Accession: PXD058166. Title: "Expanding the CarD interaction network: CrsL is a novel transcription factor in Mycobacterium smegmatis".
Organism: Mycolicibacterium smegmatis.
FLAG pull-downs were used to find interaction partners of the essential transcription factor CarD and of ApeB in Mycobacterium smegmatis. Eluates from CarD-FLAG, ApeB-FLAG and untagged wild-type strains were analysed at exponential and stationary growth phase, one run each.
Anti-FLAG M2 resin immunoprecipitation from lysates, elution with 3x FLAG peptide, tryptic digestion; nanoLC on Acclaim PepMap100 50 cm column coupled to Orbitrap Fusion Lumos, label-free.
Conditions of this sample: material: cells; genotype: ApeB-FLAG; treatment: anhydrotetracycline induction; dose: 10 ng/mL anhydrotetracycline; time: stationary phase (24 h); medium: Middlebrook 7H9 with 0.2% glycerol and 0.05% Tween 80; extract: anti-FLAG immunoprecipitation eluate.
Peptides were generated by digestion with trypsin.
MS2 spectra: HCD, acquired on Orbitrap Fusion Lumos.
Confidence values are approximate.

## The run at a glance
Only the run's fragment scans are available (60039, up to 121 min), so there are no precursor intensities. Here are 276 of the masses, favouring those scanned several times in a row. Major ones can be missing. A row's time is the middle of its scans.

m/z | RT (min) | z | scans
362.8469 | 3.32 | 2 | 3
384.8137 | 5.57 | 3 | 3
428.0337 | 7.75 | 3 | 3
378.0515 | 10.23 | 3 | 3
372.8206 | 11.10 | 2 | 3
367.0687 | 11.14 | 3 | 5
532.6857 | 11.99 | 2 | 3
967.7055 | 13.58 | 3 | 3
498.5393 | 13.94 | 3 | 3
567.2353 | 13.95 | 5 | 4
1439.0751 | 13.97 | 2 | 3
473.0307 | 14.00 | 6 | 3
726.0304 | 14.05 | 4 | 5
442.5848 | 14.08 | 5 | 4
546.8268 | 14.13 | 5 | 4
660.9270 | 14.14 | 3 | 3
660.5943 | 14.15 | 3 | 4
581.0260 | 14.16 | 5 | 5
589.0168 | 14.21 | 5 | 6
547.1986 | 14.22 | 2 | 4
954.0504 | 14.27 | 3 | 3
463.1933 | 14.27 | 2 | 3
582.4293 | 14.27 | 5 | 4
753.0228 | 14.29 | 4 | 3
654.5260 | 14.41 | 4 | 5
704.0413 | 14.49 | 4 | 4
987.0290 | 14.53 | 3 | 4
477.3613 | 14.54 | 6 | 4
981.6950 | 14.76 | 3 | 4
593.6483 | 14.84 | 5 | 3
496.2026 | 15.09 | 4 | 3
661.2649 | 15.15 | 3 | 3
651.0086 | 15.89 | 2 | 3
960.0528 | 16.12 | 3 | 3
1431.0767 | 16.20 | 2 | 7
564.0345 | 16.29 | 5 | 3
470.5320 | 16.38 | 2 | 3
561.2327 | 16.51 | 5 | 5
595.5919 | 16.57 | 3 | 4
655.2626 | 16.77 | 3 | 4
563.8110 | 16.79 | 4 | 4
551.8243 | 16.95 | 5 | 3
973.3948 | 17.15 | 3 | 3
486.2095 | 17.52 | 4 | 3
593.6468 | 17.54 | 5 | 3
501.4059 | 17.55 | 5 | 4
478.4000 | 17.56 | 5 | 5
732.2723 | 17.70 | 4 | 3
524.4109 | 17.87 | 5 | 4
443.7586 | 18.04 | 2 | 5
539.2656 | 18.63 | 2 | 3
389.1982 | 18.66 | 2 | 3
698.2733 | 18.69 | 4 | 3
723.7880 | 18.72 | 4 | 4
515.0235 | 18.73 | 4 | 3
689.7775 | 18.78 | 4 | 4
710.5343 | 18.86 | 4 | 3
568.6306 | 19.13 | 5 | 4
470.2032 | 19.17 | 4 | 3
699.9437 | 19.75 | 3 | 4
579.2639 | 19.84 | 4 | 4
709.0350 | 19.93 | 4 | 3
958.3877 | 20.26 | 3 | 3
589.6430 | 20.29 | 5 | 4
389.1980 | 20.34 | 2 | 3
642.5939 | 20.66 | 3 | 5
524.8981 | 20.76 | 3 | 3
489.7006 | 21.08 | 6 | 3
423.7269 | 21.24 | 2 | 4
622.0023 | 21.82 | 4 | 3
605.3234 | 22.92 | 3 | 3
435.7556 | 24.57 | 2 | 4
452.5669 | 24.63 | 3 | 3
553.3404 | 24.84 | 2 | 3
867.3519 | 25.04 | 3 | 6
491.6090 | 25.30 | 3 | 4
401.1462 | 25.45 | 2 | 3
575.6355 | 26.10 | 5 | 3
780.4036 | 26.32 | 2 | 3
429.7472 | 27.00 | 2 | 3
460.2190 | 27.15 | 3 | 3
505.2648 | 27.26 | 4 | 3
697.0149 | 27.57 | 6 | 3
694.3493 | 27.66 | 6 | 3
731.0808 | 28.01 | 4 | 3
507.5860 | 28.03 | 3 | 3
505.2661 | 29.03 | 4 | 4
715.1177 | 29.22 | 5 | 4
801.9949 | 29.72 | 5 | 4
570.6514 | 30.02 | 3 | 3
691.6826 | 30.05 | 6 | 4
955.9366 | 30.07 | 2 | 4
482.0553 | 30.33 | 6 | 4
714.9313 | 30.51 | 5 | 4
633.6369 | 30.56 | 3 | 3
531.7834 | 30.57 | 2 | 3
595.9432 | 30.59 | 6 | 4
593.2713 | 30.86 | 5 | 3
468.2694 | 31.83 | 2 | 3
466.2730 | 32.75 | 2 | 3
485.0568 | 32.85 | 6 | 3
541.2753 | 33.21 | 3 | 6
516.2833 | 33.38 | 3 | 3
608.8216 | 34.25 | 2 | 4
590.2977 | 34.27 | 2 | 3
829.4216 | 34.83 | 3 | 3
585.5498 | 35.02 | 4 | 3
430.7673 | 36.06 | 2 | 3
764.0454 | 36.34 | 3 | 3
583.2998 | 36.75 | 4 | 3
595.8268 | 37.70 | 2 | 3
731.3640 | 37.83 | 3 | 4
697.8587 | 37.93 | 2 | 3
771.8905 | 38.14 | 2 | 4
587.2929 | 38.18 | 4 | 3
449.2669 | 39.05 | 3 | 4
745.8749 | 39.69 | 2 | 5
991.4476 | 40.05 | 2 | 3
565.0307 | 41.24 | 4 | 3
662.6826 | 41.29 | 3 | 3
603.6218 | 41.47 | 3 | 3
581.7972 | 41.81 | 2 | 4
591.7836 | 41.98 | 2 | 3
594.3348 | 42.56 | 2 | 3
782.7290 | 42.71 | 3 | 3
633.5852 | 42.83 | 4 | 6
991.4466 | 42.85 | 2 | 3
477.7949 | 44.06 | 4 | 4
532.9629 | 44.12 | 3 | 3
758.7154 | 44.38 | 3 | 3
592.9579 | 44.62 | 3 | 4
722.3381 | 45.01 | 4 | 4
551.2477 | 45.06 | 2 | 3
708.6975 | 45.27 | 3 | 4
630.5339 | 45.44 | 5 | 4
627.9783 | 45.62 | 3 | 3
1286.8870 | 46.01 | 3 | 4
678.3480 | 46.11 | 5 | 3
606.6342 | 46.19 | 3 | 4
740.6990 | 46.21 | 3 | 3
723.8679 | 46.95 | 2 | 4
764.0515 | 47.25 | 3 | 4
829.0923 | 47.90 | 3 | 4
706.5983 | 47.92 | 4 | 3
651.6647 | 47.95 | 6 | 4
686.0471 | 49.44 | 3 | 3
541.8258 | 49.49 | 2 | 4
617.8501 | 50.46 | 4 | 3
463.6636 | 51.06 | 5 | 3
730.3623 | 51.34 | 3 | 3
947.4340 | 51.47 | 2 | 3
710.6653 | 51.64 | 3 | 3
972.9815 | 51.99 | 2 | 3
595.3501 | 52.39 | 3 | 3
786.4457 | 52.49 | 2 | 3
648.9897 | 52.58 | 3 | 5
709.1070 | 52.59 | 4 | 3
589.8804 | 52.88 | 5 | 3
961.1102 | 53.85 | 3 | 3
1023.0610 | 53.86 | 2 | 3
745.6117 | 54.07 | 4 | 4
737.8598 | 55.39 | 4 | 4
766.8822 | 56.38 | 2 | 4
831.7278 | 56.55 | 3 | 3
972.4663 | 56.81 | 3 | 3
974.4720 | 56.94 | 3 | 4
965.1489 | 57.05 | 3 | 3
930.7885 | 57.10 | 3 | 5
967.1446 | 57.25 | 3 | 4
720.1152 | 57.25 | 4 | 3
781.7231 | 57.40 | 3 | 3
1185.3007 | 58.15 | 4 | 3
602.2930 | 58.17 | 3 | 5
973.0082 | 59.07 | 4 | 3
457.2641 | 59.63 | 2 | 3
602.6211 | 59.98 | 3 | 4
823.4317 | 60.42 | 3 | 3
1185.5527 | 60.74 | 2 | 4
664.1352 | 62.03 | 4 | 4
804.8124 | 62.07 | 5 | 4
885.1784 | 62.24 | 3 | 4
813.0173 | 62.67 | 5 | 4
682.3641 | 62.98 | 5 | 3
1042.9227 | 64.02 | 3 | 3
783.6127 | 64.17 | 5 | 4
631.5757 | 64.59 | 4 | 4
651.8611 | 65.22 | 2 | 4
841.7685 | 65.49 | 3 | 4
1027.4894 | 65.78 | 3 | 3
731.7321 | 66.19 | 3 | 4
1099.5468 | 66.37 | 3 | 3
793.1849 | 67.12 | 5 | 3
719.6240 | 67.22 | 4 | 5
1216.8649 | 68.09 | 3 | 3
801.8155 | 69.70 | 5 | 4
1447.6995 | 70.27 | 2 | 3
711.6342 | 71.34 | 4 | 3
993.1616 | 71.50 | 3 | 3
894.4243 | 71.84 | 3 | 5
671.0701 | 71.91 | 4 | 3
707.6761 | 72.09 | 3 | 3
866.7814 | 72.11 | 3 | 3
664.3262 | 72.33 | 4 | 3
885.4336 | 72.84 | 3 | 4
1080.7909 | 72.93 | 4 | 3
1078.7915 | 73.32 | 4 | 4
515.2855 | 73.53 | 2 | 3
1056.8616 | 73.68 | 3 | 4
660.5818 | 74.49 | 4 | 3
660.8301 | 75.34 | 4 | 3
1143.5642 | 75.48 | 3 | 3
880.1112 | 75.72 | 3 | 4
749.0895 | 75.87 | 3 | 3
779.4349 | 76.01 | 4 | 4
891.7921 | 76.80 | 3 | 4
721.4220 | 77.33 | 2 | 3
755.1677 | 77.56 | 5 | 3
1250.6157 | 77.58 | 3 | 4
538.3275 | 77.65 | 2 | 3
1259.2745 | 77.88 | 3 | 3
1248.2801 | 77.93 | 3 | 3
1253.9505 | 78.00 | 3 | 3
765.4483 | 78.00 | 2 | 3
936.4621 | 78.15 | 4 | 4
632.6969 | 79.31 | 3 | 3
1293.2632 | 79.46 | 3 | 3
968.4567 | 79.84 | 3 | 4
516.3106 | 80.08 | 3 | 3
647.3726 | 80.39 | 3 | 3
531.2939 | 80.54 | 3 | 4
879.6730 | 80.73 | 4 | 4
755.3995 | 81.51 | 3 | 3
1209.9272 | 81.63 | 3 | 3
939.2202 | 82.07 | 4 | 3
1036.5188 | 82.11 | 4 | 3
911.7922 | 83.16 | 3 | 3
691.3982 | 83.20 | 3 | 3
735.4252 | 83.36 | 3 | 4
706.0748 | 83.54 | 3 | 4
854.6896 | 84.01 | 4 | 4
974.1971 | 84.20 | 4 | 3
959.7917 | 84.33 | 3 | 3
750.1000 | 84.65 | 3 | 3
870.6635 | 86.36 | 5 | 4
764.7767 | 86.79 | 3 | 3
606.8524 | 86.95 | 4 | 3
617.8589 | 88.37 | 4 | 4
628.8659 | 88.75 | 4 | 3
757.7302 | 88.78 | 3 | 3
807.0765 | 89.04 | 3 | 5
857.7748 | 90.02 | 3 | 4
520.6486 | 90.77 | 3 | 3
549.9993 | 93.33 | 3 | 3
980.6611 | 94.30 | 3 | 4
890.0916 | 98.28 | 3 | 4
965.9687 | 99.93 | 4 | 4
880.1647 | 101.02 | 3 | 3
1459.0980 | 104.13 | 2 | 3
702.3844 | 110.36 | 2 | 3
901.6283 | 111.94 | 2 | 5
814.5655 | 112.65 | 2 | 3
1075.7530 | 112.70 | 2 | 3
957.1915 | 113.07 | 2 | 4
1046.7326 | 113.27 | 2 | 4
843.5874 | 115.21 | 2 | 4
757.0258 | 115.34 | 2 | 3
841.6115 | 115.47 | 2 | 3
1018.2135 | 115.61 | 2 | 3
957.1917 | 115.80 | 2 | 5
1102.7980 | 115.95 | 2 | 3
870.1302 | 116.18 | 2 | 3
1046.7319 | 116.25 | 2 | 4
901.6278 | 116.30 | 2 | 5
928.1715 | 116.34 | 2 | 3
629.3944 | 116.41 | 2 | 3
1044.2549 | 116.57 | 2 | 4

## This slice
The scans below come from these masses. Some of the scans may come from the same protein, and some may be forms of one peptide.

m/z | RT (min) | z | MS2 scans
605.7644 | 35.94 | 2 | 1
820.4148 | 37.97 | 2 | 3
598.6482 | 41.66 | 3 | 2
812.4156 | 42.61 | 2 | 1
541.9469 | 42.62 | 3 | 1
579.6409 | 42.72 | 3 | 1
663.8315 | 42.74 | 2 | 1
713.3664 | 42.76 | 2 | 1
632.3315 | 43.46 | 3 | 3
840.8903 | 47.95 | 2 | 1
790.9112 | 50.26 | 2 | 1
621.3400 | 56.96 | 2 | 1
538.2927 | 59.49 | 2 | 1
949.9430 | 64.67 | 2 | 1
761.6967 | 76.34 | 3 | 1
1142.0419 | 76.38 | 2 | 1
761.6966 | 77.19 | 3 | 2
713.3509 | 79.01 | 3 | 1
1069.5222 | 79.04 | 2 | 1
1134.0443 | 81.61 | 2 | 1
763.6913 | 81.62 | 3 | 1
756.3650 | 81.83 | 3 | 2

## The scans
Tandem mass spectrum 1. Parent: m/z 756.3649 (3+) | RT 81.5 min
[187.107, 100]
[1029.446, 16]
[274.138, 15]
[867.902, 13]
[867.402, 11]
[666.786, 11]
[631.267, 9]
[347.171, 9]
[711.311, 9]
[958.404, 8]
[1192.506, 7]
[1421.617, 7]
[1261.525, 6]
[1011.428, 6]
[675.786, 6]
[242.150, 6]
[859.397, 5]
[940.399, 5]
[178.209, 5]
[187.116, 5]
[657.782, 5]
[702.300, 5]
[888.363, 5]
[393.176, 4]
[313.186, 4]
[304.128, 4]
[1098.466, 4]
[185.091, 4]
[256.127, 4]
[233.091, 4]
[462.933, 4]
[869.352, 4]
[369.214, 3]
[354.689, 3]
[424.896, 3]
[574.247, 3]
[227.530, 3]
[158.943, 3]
Peptide: EFMGAHDVAAYSAALQAFLSPA
Match confidence: highly likely, 90%
Protein: Probable M18 family aminopeptidase 2 (apeB, I7FLC6)
Labelled peaks: 187.107 y2, 1029.446 b10, 274.138 y3, 867.902 b17(2+) M+1, 867.402 b17(2+), 666.786 b13-H2O(2+), 631.267 b12-H2O(2+), 347.171 int. QAF, 711.311 b14(2+), 958.404 b9, 1192.506 b11, 1421.617 b14, 1261.525 b12-H2O, 1011.428 b10-H2O, 675.786 b13(2+), 242.150 int. LQ, 940.399 b9-H2O, 702.300 b14-H2O(2+), 393.176 int. AAYS, 313.186 int. ALQ, 185.091 int. SP, 256.127 y3-H2O, 869.352 b8-H2O, 369.214 y4-H2O

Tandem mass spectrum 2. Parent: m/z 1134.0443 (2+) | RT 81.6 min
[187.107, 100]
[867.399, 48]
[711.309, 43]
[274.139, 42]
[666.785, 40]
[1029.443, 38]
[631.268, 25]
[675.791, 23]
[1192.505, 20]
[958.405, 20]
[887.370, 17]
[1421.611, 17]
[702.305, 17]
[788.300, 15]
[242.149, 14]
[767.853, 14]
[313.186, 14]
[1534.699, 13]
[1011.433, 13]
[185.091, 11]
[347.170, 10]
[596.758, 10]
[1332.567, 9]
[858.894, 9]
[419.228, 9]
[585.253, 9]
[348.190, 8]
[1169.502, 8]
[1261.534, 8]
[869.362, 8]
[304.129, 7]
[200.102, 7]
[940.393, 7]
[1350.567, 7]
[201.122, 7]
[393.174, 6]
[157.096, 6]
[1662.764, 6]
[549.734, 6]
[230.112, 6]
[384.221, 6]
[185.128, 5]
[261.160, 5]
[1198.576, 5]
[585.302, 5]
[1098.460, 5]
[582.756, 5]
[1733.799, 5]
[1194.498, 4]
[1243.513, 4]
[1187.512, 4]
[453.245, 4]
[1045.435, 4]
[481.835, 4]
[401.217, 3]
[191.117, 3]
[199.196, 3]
Same neutral mass as scan 1, at another charge and at about the same time. The peaks in common include scan 1's b10, b11, b13(2+), b14, b14(2+), b17(2+), y2 and y3.
Peptide: EFMGAHDVAAYSAALQAFLSPA
Match confidence: almost certain, 99%
Protein: Probable M18 family aminopeptidase 2 (apeB, I7FLC6)
Labelled peaks: 187.107 y2, 867.399 b17(2+), 711.309 b14(2+), 274.139 y3, 666.785 b13-H2O(2+), 1029.443 b10, 631.268 b12-H2O(2+), 675.791 b13(2+), 1192.505 b11, 958.405 b9, 887.370 b8, 1421.611 b14, 702.305 b14-H2O(2+), 788.300 b7, 242.149 int. LQ, 767.853 b15(2+), 313.186 int. ALQ, 1534.699 b15, 1011.433 b10-H2O, 185.091 int. SP, 347.170 int. QAF, 596.758 b11(2+), 1332.567 b13-H2O, 419.228 int. AFLS, 348.190 int. FLS, 1261.534 b12-H2O, 869.362 b8-H2O, 200.102 int. QA, 940.393 b9-H2O, 1350.567 b13, 201.122 int. LS, 393.174 int. AAYS, 157.096 int. SP-CO, 1662.764 b16, 230.112 int. SAA, 384.221 int. AALQ, 185.128 int. AL, 261.160 int. FL, 1733.799 b17

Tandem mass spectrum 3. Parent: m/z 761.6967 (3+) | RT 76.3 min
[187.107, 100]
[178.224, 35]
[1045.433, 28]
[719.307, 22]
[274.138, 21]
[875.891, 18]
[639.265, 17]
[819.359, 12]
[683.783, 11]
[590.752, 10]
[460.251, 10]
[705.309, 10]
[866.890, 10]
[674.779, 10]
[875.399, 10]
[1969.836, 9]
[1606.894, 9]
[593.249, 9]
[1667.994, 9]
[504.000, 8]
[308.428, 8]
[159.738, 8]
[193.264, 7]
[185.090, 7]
Against scan 2, this peptide measures about 15.99 Da heavier. The peaks in common include scan 2's y2 and y3. Shifted by that mass, divided by the ion's charge: scan 2's b10 to 1045.433, b13(2+) to 683.783, b14(2+) to 719.307, b17(2+) to 875.399.
Peptide: EFM[Oxidation]GAHDVAAYSAALQAFLSPA
Match confidence: highly likely, 90%
Protein: Probable M18 family aminopeptidase 2 (apeB, I7FLC6)
Labelled peaks: 187.107 y2, 1045.433 b10, 719.307 b14(2+), 274.138 y3, 639.265 b12-H2O(2+), 683.783 b13(2+), 460.251 int. LQAF, 866.890 b17-NH3(2+), 674.779 b13-H2O(2+), 875.399 b17(2+), 185.090 int. SP

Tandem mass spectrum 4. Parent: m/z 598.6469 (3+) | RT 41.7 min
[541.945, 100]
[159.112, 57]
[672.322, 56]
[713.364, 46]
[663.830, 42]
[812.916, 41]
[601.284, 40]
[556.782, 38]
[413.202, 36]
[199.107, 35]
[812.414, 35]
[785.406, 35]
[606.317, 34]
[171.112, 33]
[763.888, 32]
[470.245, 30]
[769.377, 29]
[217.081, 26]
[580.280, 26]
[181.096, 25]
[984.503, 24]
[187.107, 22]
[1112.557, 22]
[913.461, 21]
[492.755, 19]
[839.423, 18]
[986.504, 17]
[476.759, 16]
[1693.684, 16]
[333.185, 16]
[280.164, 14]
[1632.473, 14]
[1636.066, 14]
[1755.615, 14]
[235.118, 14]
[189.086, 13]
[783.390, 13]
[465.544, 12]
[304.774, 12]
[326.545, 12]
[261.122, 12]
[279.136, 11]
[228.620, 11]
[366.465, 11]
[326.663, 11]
Peptide: GIPTVDVGAAQLAMHSAR
Match confidence: almost certain, 99%
Protein: Probable M18 family aminopeptidase 2 (apeB, I7FLC6)
Labelled peaks: 541.945 y16(3+), 672.322 y6, 713.364 y14(2+), 663.830 y13(2+), 812.916 y16(2+) M+1, 601.284 y5, 556.782 y11(2+), 413.202 int. PTVD, 199.107 int. PT, 812.414 y16(2+), 785.406 y7, 606.317 y12(2+), 171.112 b2, 763.888 y15(2+), 470.245 y4, 181.096 int. PT-H2O, 984.503 y9, 1112.557 y11, 913.461 y8, 492.755 y9(2+), 333.185 y3

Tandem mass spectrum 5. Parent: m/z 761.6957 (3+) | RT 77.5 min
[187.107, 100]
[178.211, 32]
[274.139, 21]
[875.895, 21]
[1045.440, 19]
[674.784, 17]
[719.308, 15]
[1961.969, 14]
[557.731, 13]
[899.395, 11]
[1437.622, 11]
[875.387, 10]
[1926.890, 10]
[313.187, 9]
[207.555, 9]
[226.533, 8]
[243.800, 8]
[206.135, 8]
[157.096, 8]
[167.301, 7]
The same precursor as scan 3. Recurring here: scan 3's b10, b14(2+), b17(2+), y2 and y3.
Peptide: EFM[Oxidation]GAHDVAAYSAALQAFLSPA
Match confidence: about even, 60%
Protein: Probable M18 family aminopeptidase 2 (apeB, I7FLC6), if the peptide is right
Labelled peaks: 187.107 y2, 274.139 y3, 875.895 b17(2+) M+1, 1045.440 b10, 674.784 b13-H2O(2+), 719.308 b14(2+), 1437.622 b14, 875.387 b17(2+), 313.187 int. ALQ

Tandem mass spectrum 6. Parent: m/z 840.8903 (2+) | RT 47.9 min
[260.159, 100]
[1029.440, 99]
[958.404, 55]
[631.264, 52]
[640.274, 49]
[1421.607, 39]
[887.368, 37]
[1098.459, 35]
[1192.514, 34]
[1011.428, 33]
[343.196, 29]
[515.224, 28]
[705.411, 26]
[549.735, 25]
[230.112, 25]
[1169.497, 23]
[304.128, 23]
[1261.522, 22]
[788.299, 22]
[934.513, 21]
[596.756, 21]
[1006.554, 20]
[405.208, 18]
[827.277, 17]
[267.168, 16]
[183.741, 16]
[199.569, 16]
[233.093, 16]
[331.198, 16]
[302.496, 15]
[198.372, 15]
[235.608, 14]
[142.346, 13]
Against scan 1, this peptide measures about 586.31 Da lighter. Shared peaks include scan 1's b9, b10, b11 and b14.
Peptide: EFMGAHDVAAYSAALQ
Match confidence: almost certain, 99%
Protein: Probable M18 family aminopeptidase 2 (apeB, I7FLC6)
Labelled peaks: 260.159 y2, 1029.440 b10, 958.404 b9, 631.264 b12-H2O(2+), 640.274 b12(2+), 1421.607 b14, 887.368 b8, 1192.514 b11, 1011.428 b10-H2O, 343.196 int. SAAL, 515.224 b10(2+), 230.112 int. SAA, 1261.522 b12-H2O, 788.299 b7, 596.756 b11(2+), 405.208 int. VAAY, 331.198 y3

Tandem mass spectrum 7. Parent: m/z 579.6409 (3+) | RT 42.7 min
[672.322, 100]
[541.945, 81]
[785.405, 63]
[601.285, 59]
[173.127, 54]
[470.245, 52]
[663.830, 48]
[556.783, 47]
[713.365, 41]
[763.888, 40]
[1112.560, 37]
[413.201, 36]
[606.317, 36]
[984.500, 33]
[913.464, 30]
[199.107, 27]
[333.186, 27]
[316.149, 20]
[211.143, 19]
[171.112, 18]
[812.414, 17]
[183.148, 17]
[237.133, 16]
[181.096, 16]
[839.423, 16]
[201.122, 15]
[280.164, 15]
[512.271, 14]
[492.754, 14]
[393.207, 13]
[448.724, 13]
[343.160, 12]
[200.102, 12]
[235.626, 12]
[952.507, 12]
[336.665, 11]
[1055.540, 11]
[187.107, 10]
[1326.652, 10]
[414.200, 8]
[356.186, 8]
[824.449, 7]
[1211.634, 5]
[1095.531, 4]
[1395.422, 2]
Compared with scan 4, the neutral mass is about 57.02 Da lighter. Shared peaks include scan 4's y11, y11(2+), y12(2+), y13(2+), y14(2+), y15(2+), y16(2+) and y16(3+).
Peptide: IPTVDVGAAQLAMHSAR
Match confidence: almost certain, 99%
Protein: Probable M18 family aminopeptidase 2 (apeB, I7FLC6)
Labelled peaks: 672.322 y6, 541.945 y16(3+), 785.405 y7, 601.285 y5, 173.127 int. TV-CO, 470.245 y4, 663.830 y13(2+), 556.783 y11(2+), 713.365 y14(2+), 763.888 y15(2+), 1112.560 y11, 413.201 int. PTVD, 606.317 y12(2+), 984.500 y9, 913.464 y8, 199.107 int. PT, 333.186 y3, 316.149 int. TVD, 211.143 b2, 171.112 int. PT-CO, 812.414 y16(2+), 183.148 a2, 181.096 int. PT-H2O, 201.122 int. TV, 512.271 int. PTVDV, 492.754 y9(2+), 393.207 y7(2+), 448.724 y8-NH3(2+), 343.160 int. DVGA, 200.102 int. AQ, 235.626 y4(2+), 952.507 b10, 336.665 y6(2+), 1055.540 y10, 1326.652 y13, 824.449 b9, 1211.634 y12, 1095.531 y11-NH3

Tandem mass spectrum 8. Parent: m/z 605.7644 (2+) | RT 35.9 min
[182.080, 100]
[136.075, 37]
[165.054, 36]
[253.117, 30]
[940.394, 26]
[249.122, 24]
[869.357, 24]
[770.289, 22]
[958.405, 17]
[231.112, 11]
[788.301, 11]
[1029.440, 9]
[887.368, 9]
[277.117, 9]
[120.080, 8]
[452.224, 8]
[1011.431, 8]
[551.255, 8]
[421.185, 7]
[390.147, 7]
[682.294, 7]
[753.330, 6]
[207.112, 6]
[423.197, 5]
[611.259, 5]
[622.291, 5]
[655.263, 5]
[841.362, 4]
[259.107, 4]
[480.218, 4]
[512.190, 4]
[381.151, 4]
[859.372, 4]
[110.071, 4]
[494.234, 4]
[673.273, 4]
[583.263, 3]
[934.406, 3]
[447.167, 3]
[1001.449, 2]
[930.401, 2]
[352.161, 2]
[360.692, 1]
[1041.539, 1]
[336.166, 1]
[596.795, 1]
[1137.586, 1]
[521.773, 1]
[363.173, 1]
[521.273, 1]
Relative to scan 6, the neutral mass is about 470.25 Da lighter. Shared peaks include scan 6's b7, b8, b9 and b10.
Peptide: EFMGAHDVAAY
Match confidence: almost certain, 99%
Protein: Probable M18 family aminopeptidase 2 (apeB, I7FLC6)
Labelled peaks: 182.080 y1, 136.075 immonium Y, 253.117 y2, 940.394 b9-H2O, 249.122 a2, 869.357 b8-H2O, 770.289 b7-H2O, 958.405 b9, 788.301 b7, 1029.440 b10, 887.368 b8, 277.117 b2, 120.080 immonium F, 1011.431 b10-H2O, 390.147 b3-H2O, 423.197 int. AHDV, 655.263 b6-H2O, 259.107 b2-H2O, 381.151 int. GAHD, 859.372 a8, 110.071 immonium H, 673.273 b6, 934.406 y9, 447.167 b4-H2O, 1001.449 a10, 352.161 int. HDV

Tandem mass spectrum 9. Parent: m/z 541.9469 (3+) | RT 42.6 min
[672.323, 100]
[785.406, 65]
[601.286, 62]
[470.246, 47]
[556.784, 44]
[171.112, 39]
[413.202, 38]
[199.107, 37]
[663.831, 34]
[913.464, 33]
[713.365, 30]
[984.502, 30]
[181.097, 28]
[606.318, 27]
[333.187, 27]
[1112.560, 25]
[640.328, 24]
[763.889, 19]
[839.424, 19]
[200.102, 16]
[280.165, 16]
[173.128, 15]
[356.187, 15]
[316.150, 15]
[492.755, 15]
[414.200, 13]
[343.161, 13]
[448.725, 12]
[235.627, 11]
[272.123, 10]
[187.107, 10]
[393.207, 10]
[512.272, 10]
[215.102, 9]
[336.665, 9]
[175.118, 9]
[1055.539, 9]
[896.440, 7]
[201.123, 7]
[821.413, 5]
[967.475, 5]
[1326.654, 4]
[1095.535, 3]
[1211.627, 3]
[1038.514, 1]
Against scan 7, this peptide measures about 113.08 Da lighter. Shared peaks include scan 7's y11, y11(2+), y12, y12(2+), y13, y13(2+), y14(2+) and y15(2+). Moved by the same mass: that scan's b10 to 839.424 (b9 here).
Peptide: PTVDVGAAQLAMHSAR
Match confidence: almost certain, 99%
Protein: Probable M18 family aminopeptidase 2 (apeB, I7FLC6)
Labelled peaks: 672.323 y6, 785.406 y7, 601.286 y5, 470.246 y4, 556.784 y11(2+), 171.112 a2, 413.202 b4, 199.107 b2, 663.831 y13(2+), 913.464 y8, 713.365 y14(2+), 984.502 y9, 181.097 b2-H2O, 606.318 y12(2+), 333.187 y3, 1112.560 y11, 640.328 b7, 763.889 y15(2+), 839.424 b9, 200.102 int. AQ, 280.165 b3-H2O, 173.128 int. TV-CO, 316.150 int. TVD, 492.755 y9(2+), 343.161 int. DVGA, 448.725 y8-NH3(2+), 235.627 y4(2+), 272.123 int. DVG, 187.107 int. VD-CO, 393.207 y7(2+), 512.272 b5, 215.102 int. VD, 336.665 y6(2+), 175.118 y1, 1055.539 y10, 896.440 y8-NH3, 201.123 int. TV, 821.413 b9-H2O, 967.475 y9-NH3, 1326.654 y13, 1095.535 y11-NH3, 1211.627 y12, 1038.514 y10-NH3

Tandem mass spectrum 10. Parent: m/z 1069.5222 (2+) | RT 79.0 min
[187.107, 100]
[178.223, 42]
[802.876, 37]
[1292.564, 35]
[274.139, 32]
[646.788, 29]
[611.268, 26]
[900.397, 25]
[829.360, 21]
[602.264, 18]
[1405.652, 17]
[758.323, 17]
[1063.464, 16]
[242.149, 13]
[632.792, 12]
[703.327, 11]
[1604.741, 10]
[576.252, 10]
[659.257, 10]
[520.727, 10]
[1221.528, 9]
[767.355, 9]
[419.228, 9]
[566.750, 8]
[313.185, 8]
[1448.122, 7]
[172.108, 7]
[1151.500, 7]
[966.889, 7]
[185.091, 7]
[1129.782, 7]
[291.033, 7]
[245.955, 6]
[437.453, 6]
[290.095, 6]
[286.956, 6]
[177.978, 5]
Compared with scan 1, the neutral mass is about 129.04 Da lighter. Recurring here: scan 1's y2 and y3. Moved by the same mass, divided by the ion's charge: that scan's b9 to 829.360 (b8 here), b10 to 900.397 (b9 here), b11 to 1063.464 (b10 here), b13(2+) to 611.268 (b12(2+) here), b14 to 1292.564 (b13 here).
Peptide: FMGAHDVAAYSAALQAFLSPA
Match confidence: almost certain, 99%
Protein: Probable M18 family aminopeptidase 2 (apeB, I7FLC6)
Labelled peaks: 187.107 y2, 802.876 b16(2+), 1292.564 b13, 274.139 y3, 646.788 b13(2+), 611.268 b12(2+), 900.397 b9, 829.360 b8, 602.264 b12-H2O(2+), 1405.652 b14, 758.323 b7, 1063.464 b10, 242.149 int. LQ, 703.327 b14(2+), 1604.741 b16, 659.257 b6, 1221.528 b12, 767.355 b15(2+), 419.228 int. AFLS, 566.750 b11-H2O(2+), 313.185 int. ALQ, 185.091 int. SP

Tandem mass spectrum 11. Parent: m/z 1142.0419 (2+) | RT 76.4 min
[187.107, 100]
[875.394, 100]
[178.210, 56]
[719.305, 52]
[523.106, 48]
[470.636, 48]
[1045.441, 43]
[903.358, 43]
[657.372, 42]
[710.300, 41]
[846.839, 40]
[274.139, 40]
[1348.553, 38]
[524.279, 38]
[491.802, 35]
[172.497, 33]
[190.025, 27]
Same neutral mass as scan 3, in a different charge state and at about the same time. The peaks in common include scan 3's b10, b14(2+), b17(2+), y2 and y3.
Peptide: EFM[Oxidation]GAHDVAAYSAALQAFLSPA
Match confidence: highly likely, 90%
Protein: Probable M18 family aminopeptidase 2 (apeB, I7FLC6)
Labelled peaks: 187.107 y2, 875.394 b17(2+), 719.305 b14(2+), 1045.441 b10, 903.358 b8, 710.300 b14-H2O(2+), 274.139 y3, 1348.553 b13-H2O

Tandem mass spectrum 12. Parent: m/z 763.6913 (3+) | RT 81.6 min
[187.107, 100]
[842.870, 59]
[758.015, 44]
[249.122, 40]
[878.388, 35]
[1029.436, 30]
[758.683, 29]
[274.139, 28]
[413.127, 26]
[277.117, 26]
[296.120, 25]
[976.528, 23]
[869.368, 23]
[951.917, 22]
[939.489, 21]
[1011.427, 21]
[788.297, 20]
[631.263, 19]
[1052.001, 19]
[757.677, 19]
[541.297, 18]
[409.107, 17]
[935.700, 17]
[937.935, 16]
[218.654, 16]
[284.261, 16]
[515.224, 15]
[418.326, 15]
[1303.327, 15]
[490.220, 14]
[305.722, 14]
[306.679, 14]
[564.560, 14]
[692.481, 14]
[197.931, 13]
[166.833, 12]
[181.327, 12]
Peptide: no peptide assigned

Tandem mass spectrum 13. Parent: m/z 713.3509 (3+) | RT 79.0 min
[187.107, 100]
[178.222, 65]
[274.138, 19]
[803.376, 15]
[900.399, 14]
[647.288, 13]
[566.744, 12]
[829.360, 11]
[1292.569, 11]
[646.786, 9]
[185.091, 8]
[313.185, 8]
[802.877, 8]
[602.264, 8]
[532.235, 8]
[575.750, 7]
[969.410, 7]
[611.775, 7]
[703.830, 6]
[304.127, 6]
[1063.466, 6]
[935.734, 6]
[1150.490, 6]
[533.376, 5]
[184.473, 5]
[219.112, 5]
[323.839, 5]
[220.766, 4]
The same neutral mass as scan 10, in a different charge state and at about the same time. Shared peaks include scan 10's b8, b9, b10, b13, b13(2+), b16(2+), y2 and y3.
Peptide: FMGAHDVAAYSAALQAFLSPA
Match confidence: highly likely, 90%
Protein: Probable M18 family aminopeptidase 2 (apeB, I7FLC6)
Labelled peaks: 187.107 y2, 274.138 y3, 803.376 b16(2+) M+1, 900.399 b9, 647.288 b13(2+) M+1, 566.744 b11-H2O(2+), 829.360 b8, 1292.569 b13, 646.786 b13(2+), 185.091 int. SP, 313.185 int. ALQ, 802.877 b16(2+), 602.264 b12-H2O(2+), 532.235 b10(2+), 575.750 b11(2+), 1063.466 b10, 1150.490 b11, 219.112 int. AF

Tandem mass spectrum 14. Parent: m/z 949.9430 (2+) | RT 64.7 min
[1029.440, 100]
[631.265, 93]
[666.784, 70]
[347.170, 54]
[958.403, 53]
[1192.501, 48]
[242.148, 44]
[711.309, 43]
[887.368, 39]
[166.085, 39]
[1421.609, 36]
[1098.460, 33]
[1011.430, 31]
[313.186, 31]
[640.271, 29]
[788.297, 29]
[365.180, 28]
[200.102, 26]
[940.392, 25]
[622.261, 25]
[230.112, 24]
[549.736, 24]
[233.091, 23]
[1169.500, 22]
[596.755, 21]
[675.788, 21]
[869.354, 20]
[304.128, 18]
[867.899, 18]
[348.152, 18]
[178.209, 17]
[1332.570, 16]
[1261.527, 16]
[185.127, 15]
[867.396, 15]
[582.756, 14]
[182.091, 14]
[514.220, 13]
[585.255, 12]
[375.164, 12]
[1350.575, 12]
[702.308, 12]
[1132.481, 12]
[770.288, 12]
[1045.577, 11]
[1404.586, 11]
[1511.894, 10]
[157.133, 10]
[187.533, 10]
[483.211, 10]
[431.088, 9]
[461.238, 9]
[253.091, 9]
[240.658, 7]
Relative to scan 6, the neutral mass is about 218.11 Da heavier. Recurring here: that scan's b7, b8, b9, b10, b11, b11(2+), b12(2+) and b14.
Peptide: EFMGAHDVAAYSAALQAF
Match confidence: almost certain, 99%
Protein: Probable M18 family aminopeptidase 2 (apeB, I7FLC6)
Labelled peaks: 1029.440 b10, 631.265 b12-H2O(2+), 666.784 b13-H2O(2+), 347.170 y3-H2O, 958.403 b9, 1192.501 b11, 242.148 int. LQ, 711.309 b14(2+), 887.368 b8, 166.085 y1, 1421.609 b14, 1011.430 b10-H2O, 313.186 int. ALQ, 640.271 b12(2+), 788.297 b7, 365.180 y3, 200.102 int. QA, 940.392 b9-H2O, 230.112 int. SAA, 596.755 b11(2+), 675.788 b13(2+), 869.354 b8-H2O, 867.899 b17(2+) M+1, 348.152 y3-NH3, 1332.570 b13-H2O, 1261.527 b12-H2O, 185.127 int. AL, 867.396 b17(2+), 1350.575 b13, 702.308 b14-H2O(2+), 770.288 b7-H2O, 157.133 int. AL-CO, 461.238 y4-NH3, 253.091 int. HD

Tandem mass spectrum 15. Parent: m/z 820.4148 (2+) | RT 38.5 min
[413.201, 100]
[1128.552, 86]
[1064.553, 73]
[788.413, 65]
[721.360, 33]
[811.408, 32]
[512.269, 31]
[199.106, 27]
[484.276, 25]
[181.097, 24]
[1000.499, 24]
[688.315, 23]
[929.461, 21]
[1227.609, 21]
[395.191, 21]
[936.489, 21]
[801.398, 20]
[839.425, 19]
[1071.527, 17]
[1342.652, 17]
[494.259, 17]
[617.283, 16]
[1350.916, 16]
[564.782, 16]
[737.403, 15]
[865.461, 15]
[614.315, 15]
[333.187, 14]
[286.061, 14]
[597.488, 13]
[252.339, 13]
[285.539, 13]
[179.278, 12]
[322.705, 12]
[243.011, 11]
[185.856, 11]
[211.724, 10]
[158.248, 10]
Relative to scan 9, this peptide measures about 16.00 Da heavier. Shared peaks include that scan's b2, b4, b5, b9 and y3. Moved by the same mass: that scan's y5 to 617.283, y6 to 688.315, y7 to 801.398, y8 to 929.461, y9 to 1000.499.
Peptide: PTVDVGAAQLAM[Oxidation]HSAR
Match confidence: highly likely, 90%
Runners-up: PTVDVGAAQLAMH[Oxidation]SAR, less likely, 10%
Same sequence; the site is what is uncertain.
Protein: Probable M18 family aminopeptidase 2 (apeB, I7FLC6)
Labelled peaks (first sequence): 413.201 b4, 1128.552 y11, 1064.553 y11-CH4SO, 788.413 prec-CH4SO(2+), 721.360 y14(2+), 811.408 prec-H2O(2+), 512.269 b5, 199.106 b2, 484.276 a5, 181.097 b2-H2O, 1000.499 y9, 688.315 y6, 929.461 y8, 1227.609 y12, 395.191 b4-H2O, 801.398 y7, 839.425 b9, 1071.527 y10, 1342.652 y13, 494.259 b5-H2O, 617.283 y5, 564.782 y11(2+), 737.403 y7-CH4SO, 865.461 y8-CH4SO, 614.315 y12(2+), 333.187 y3

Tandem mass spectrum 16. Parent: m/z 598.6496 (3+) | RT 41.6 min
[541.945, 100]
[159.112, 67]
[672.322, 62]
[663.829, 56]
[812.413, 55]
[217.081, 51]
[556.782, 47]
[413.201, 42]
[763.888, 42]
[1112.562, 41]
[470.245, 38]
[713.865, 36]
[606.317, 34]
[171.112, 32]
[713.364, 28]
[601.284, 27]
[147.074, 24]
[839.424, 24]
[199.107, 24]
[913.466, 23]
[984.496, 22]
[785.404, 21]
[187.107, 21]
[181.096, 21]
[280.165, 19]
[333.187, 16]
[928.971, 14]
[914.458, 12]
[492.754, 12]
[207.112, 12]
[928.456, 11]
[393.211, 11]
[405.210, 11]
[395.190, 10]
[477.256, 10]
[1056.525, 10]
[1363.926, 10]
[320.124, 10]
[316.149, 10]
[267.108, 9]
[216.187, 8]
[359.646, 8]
The same precursor as scan 4 and at about the same time. The peaks in common include scan 4's y11, y11(2+), y12(2+), y13(2+), y14(2+), y15(2+), y16(2+) and y16(3+).
Peptide: GIPTVDVGAAQLAMHSAR
Match confidence: almost certain, 99%
Protein: Probable M18 family aminopeptidase 2 (apeB, I7FLC6)
Labelled peaks: 541.945 y16(3+), 672.322 y6, 663.829 y13(2+), 812.413 y16(2+), 556.782 y11(2+), 413.201 int. PTVD, 763.888 y15(2+), 1112.562 y11, 470.245 y4, 713.865 y14(2+) M+1, 606.317 y12(2+), 171.112 b2, 713.364 y14(2+), 601.284 y5, 199.107 int. PT, 913.466 y8, 984.496 y9, 785.404 y7, 181.096 int. PT-H2O, 333.187 y3, 492.754 y9(2+), 393.211 y7(2+), 316.149 int. TVD

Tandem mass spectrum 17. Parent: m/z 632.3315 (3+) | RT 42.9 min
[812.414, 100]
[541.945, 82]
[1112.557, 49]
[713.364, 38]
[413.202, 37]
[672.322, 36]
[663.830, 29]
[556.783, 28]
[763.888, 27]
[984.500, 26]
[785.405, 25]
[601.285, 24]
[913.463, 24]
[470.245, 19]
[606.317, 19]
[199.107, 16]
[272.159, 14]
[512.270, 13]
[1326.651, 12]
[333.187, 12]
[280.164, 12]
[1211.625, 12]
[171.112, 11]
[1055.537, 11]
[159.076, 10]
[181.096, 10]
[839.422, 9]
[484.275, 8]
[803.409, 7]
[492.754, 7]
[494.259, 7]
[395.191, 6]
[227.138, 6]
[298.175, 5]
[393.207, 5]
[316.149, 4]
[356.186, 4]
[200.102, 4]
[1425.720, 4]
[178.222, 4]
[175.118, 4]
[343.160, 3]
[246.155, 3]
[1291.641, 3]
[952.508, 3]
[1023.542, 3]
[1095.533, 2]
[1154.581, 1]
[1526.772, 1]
Against scan 16, this peptide measures about 101.05 Da heavier. The peaks in common include scan 16's y11, y11(2+), y12(2+), y13(2+), y14(2+), y15(2+), y16(2+) and y16(3+). Shifted by that mass: that scan's b2 to 272.159 (b3 here).
Peptide: TGIPTVDVGAAQLAMHSAR
Match confidence: almost certain, 99%
Protein: Probable M18 family aminopeptidase 2 (apeB, I7FLC6)
Labelled peaks: 812.414 y16(2+), 541.945 y16(3+), 1112.557 y11, 713.364 y14(2+), 413.202 int. PTVD, 672.322 y6, 663.830 y13(2+), 556.783 y11(2+), 763.888 y15(2+), 984.500 y9, 785.405 y7, 601.285 y5, 913.463 y8, 470.245 y4, 606.317 y12(2+), 199.107 int. PT, 272.159 b3, 512.270 int. PTVDV, 1326.651 y13, 333.187 y3, 280.164 int. PTV-H2O, 1211.625 y12, 171.112 int. GI, 1055.537 y10, 159.076 b2, 181.096 int. PT-H2O, 803.409 y16-H2O(2+), 492.754 y9(2+), 298.175 int. PTV, 393.207 y7(2+), 316.149 int. TVD, 200.102 int. AQ, 175.118 y1, 343.160 int. DVGA, 246.155 y2, 1095.533 y11-NH3, 1526.772 y15

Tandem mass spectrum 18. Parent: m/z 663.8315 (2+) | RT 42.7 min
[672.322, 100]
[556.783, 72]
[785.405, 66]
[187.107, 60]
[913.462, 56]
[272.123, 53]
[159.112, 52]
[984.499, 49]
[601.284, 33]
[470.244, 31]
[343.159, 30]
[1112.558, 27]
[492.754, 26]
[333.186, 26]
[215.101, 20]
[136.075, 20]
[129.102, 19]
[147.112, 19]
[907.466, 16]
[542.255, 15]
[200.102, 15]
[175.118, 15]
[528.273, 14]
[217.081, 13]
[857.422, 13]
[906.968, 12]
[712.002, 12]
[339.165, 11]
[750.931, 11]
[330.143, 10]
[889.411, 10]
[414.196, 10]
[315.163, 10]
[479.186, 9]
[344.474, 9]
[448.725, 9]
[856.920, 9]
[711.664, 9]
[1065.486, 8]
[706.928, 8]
Relative to scan 9, the neutral mass is about 297.17 Da lighter. Recurring here: scan 9's y5, y6, y7, y8, y9, y9(2+), y11 and y11(2+). Moved by the same mass: that scan's b5 to 215.101 (b2 here), b7 to 343.159 (b4 here), b9 to 542.255 (b6 here).
Peptide: DVGAAQLAMHSAR
Match confidence: almost certain, 99%
Protein: Probable M18 family aminopeptidase 2 (apeB, I7FLC6)
Labelled peaks: 672.322 y6, 556.783 y11(2+), 785.405 y7, 187.107 a2, 913.462 y8, 272.123 b3, 984.499 y9, 601.284 y5, 470.244 y4, 343.159 b4, 1112.558 y11, 492.754 y9(2+), 333.186 y3, 215.101 b2, 542.255 b6, 200.102 int. AQ, 175.118 y1, 528.273 y10(2+), 857.422 b9, 414.196 b5, 315.163 a4, 448.725 y8-NH3(2+)

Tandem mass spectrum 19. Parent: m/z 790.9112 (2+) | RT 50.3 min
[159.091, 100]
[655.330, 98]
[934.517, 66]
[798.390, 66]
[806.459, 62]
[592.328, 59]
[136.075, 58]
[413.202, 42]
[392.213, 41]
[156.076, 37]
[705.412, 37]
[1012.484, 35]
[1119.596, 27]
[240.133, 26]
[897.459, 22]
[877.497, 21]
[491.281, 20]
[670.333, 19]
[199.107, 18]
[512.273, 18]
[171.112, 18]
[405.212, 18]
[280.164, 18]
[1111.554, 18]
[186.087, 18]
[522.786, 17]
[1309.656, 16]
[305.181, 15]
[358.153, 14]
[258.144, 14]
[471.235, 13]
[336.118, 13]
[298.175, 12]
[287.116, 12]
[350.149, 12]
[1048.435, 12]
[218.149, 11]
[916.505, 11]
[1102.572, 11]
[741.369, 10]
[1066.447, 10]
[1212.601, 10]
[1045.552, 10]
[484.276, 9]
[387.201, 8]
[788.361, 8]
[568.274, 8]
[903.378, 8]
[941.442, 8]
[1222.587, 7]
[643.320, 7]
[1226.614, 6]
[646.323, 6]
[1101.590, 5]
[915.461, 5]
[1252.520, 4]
Compared with scan 17, the neutral mass is about 314.16 Da lighter. Shifted by that mass: that scan's y4 to 156.076 (y1 here), y5 to 287.116 (y2 here), y6 to 358.153 (y3 here), y7 to 471.235 (y4 here), y9 to 670.333 (y6 here).
Peptide: TGIPTVDVGAAQLAMH
Match confidence: almost certain, 99%
Protein: Probable M18 family aminopeptidase 2 (apeB, I7FLC6)
Labelled peaks: 655.330 y13(2+), 798.390 y8, 413.202 int. PTVD, 156.076 y1, 1012.484 y10, 897.459 y9, 670.333 y6, 512.273 int. PTVDV, 280.164 int. PTV-H2O, 1111.554 y11, 1309.656 y13, 358.153 y3, 471.235 y4, 298.175 int. PTV, 287.116 y2, 741.369 y7, 1212.601 y12, 646.323 y13-H2O(2+)

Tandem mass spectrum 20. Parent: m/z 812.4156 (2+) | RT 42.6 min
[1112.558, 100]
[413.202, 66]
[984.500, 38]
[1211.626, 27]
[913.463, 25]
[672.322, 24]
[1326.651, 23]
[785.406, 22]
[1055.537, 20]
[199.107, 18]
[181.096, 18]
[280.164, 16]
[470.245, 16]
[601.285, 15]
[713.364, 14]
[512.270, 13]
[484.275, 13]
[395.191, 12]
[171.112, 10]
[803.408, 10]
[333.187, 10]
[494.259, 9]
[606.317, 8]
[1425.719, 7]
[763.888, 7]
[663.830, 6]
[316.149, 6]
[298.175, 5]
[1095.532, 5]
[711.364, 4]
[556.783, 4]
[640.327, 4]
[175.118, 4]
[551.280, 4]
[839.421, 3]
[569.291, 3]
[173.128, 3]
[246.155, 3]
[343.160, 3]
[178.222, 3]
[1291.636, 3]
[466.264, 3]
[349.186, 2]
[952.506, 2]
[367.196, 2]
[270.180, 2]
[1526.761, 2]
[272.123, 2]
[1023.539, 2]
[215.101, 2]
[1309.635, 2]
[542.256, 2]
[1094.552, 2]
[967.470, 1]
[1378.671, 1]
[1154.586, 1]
Same neutral mass as scan 9, in a different charge state and at about the same time. Recurring here: that scan's y11, y11(2+), y12, y12(2+), y13, y13(2+), y14(2+) and y15(2+).
Peptide: PTVDVGAAQLAMHSAR
Match confidence: almost certain, 99%
Protein: Probable M18 family aminopeptidase 2 (apeB, I7FLC6)
Labelled peaks: 1112.558 y11, 413.202 b4, 984.500 y9, 1211.626 y12, 913.463 y8, 672.322 y6, 1326.651 y13, 785.406 y7, 1055.537 y10, 199.107 b2, 181.096 b2-H2O, 280.164 b3-H2O, 470.245 y4, 601.285 y5, 713.364 y14(2+), 512.270 b5, 484.275 a5, 395.191 b4-H2O, 171.112 a2, 803.408 prec-H2O(2+), 333.187 y3, 494.259 b5-H2O, 606.317 y12(2+), 1425.719 y14, 763.888 y15(2+), 663.830 y13(2+), 316.149 int. TVD, 298.175 b3, 1095.532 y11-NH3, 711.364 b8, 556.783 y11(2+), 640.327 b7, 175.118 y1, 551.280 b6-H2O, 839.421 b9, 569.291 b6, 246.155 y2, 343.160 int. DVGA, 1291.636 b13, 952.506 b10, 270.180 a3, 1526.761 y15, 272.123 int. DVG, 1023.539 b11, 215.101 int. VD, 1309.635 y13-NH3, 1094.552 y11-H2O, 967.470 y9-NH3, 1378.671 b14, 1154.586 b12

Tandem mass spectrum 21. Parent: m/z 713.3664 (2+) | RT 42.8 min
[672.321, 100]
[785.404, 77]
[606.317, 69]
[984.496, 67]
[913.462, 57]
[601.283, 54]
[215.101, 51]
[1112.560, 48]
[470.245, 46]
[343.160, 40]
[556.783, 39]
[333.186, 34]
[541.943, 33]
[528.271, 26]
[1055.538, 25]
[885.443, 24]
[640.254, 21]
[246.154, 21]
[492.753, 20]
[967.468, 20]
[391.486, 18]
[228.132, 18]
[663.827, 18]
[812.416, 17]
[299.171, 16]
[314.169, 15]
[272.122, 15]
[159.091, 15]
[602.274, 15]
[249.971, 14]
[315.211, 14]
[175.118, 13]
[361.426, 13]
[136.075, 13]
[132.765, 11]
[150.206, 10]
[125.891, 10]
Relative to scan 18, the neutral mass is about 99.07 Da heavier. The peaks in common include scan 18's y6, y7, y8, y9, y9(2+), y10(2+), y11 and y11(2+). Shifted by that mass: scan 18's b2 to 314.169 (b3 here).
Peptide: VDVGAAQLAMHSAR
Match confidence: almost certain, 99%
Protein: Probable M18 family aminopeptidase 2 (apeB, I7FLC6)
Labelled peaks: 672.321 y6, 785.404 y7, 606.317 y12(2+), 984.496 y9, 913.462 y8, 601.283 y5, 215.101 b2, 1112.560 y11, 470.245 y4, 343.160 int. DVGA, 556.783 y11(2+), 333.186 y3, 528.271 y10(2+), 1055.538 y10, 246.154 y2, 492.753 y9(2+), 967.468 y9-NH3, 228.132 int. VGA, 663.827 y13(2+), 299.171 int. VGAA, 314.169 b3, 272.122 int. DVG, 175.118 y1

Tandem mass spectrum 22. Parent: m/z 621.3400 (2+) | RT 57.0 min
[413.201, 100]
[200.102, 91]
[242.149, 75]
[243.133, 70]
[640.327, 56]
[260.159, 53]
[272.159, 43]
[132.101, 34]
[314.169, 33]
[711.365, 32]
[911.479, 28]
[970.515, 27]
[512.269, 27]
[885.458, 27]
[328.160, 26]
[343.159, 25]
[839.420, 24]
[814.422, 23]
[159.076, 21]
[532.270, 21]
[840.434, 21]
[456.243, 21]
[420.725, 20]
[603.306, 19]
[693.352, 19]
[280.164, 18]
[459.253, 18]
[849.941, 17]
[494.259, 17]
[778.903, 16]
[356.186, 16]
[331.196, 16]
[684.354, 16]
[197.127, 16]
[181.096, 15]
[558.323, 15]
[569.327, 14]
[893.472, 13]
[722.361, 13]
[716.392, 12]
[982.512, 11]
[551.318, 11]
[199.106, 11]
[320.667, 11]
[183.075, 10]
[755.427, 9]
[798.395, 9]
Relative to scan 19, the neutral mass is about 339.14 Da lighter. Shifted by that mass: that scan's y6 to 331.196 (y3 here), y8 to 459.253 (y5 here), y9 to 558.323 (y6 here), y13 to 970.515 (y10 here).
Peptide: TGIPTVDVGAAQL
Match confidence: almost certain, 99%
Protein: Probable M18 family aminopeptidase 2 (apeB, I7FLC6)
Labelled peaks: 413.201 int. PTVD, 200.102 int. GAA, 242.149 y2-H2O, 243.133 y2-NH3, 260.159 y2, 272.159 b3, 132.101 y1, 314.169 y3-NH3, 911.479 b10, 970.515 y10, 512.269 int. PTVDV, 328.160 int. GAAQ, 343.159 int. DVGA, 159.076 b2, 840.434 b9, 459.253 y5, 331.196 y3, 684.354 b7, 558.323 y6, 569.327 b6, 893.472 b10-H2O, 982.512 b11, 551.318 b6-H2O

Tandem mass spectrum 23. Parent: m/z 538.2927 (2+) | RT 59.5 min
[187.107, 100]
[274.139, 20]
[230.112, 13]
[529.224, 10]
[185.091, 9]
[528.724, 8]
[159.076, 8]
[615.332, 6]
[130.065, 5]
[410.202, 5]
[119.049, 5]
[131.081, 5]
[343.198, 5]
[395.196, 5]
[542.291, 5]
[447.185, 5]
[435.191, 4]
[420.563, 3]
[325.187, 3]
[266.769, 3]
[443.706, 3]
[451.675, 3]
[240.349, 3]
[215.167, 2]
Against scan 10, this peptide measures about 1062.46 Da lighter. Recurring here: scan 10's y2 and y3. Moved by the same mass: scan 10's b13 to 230.112 (b3 here), b14 to 343.198 (b4 here), b16 to 542.291 (b6 here).
Peptide: SAALQAFLSPA
Match confidence: almost certain, 99%
Protein: Probable M18 family aminopeptidase 2 (apeB, I7FLC6)
Labelled peaks: 187.107 y2, 274.139 y3, 230.112 b3, 185.091 int. SP, 159.076 b2, 131.081 a2, 343.198 b4, 542.291 b6, 325.187 b4-H2O

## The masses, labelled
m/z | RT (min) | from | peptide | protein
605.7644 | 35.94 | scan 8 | EFMGAHDVAAY | apeB
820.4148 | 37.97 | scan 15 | PTVDVGAAQLAM[Oxidation]HSAR (site uncertain) | apeB
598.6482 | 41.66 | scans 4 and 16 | GIPTVDVGAAQLAMHSAR | apeB
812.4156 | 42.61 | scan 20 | PTVDVGAAQLAMHSAR | apeB
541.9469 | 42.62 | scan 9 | PTVDVGAAQLAMHSAR | apeB
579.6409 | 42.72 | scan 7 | IPTVDVGAAQLAMHSAR | apeB
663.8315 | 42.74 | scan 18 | DVGAAQLAMHSAR | apeB
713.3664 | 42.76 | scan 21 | VDVGAAQLAMHSAR | apeB
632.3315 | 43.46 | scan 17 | TGIPTVDVGAAQLAMHSAR | apeB
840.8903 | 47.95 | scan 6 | EFMGAHDVAAYSAALQ | apeB
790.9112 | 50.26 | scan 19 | TGIPTVDVGAAQLAMH | apeB
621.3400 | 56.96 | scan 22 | TGIPTVDVGAAQL | apeB
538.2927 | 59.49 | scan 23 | SAALQAFLSPA | apeB
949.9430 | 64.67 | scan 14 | EFMGAHDVAAYSAALQAF | apeB
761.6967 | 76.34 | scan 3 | EFM[Oxidation]GAHDVAAYSAALQAFLSPA | apeB
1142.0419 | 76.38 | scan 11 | EFM[Oxidation]GAHDVAAYSAALQAFLSPA | apeB
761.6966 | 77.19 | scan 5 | EFM[Oxidation]GAHDVAAYSAALQAFLSPA (uncertain) | apeB, if the peptide is right
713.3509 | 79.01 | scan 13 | FMGAHDVAAYSAALQAFLSPA | apeB
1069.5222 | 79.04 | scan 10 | FMGAHDVAAYSAALQAFLSPA | apeB
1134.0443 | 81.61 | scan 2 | EFMGAHDVAAYSAALQAFLSPA | apeB
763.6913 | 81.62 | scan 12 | unknown | -
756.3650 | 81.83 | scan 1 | EFMGAHDVAAYSAALQAFLSPA | apeB

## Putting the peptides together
- Scans 1, 2, 3, 4, 6, 7, 8, 9, 10, 11, 13, 14, 15, 16, 17, 18, 19, 20, 21, 22 and 23: 14 peptides of Probable M18 family aminopeptidase 2 (apeB, I7FLC6). These scans cover residues 381-421 of its 421 residues. Scan 5 may belong here too.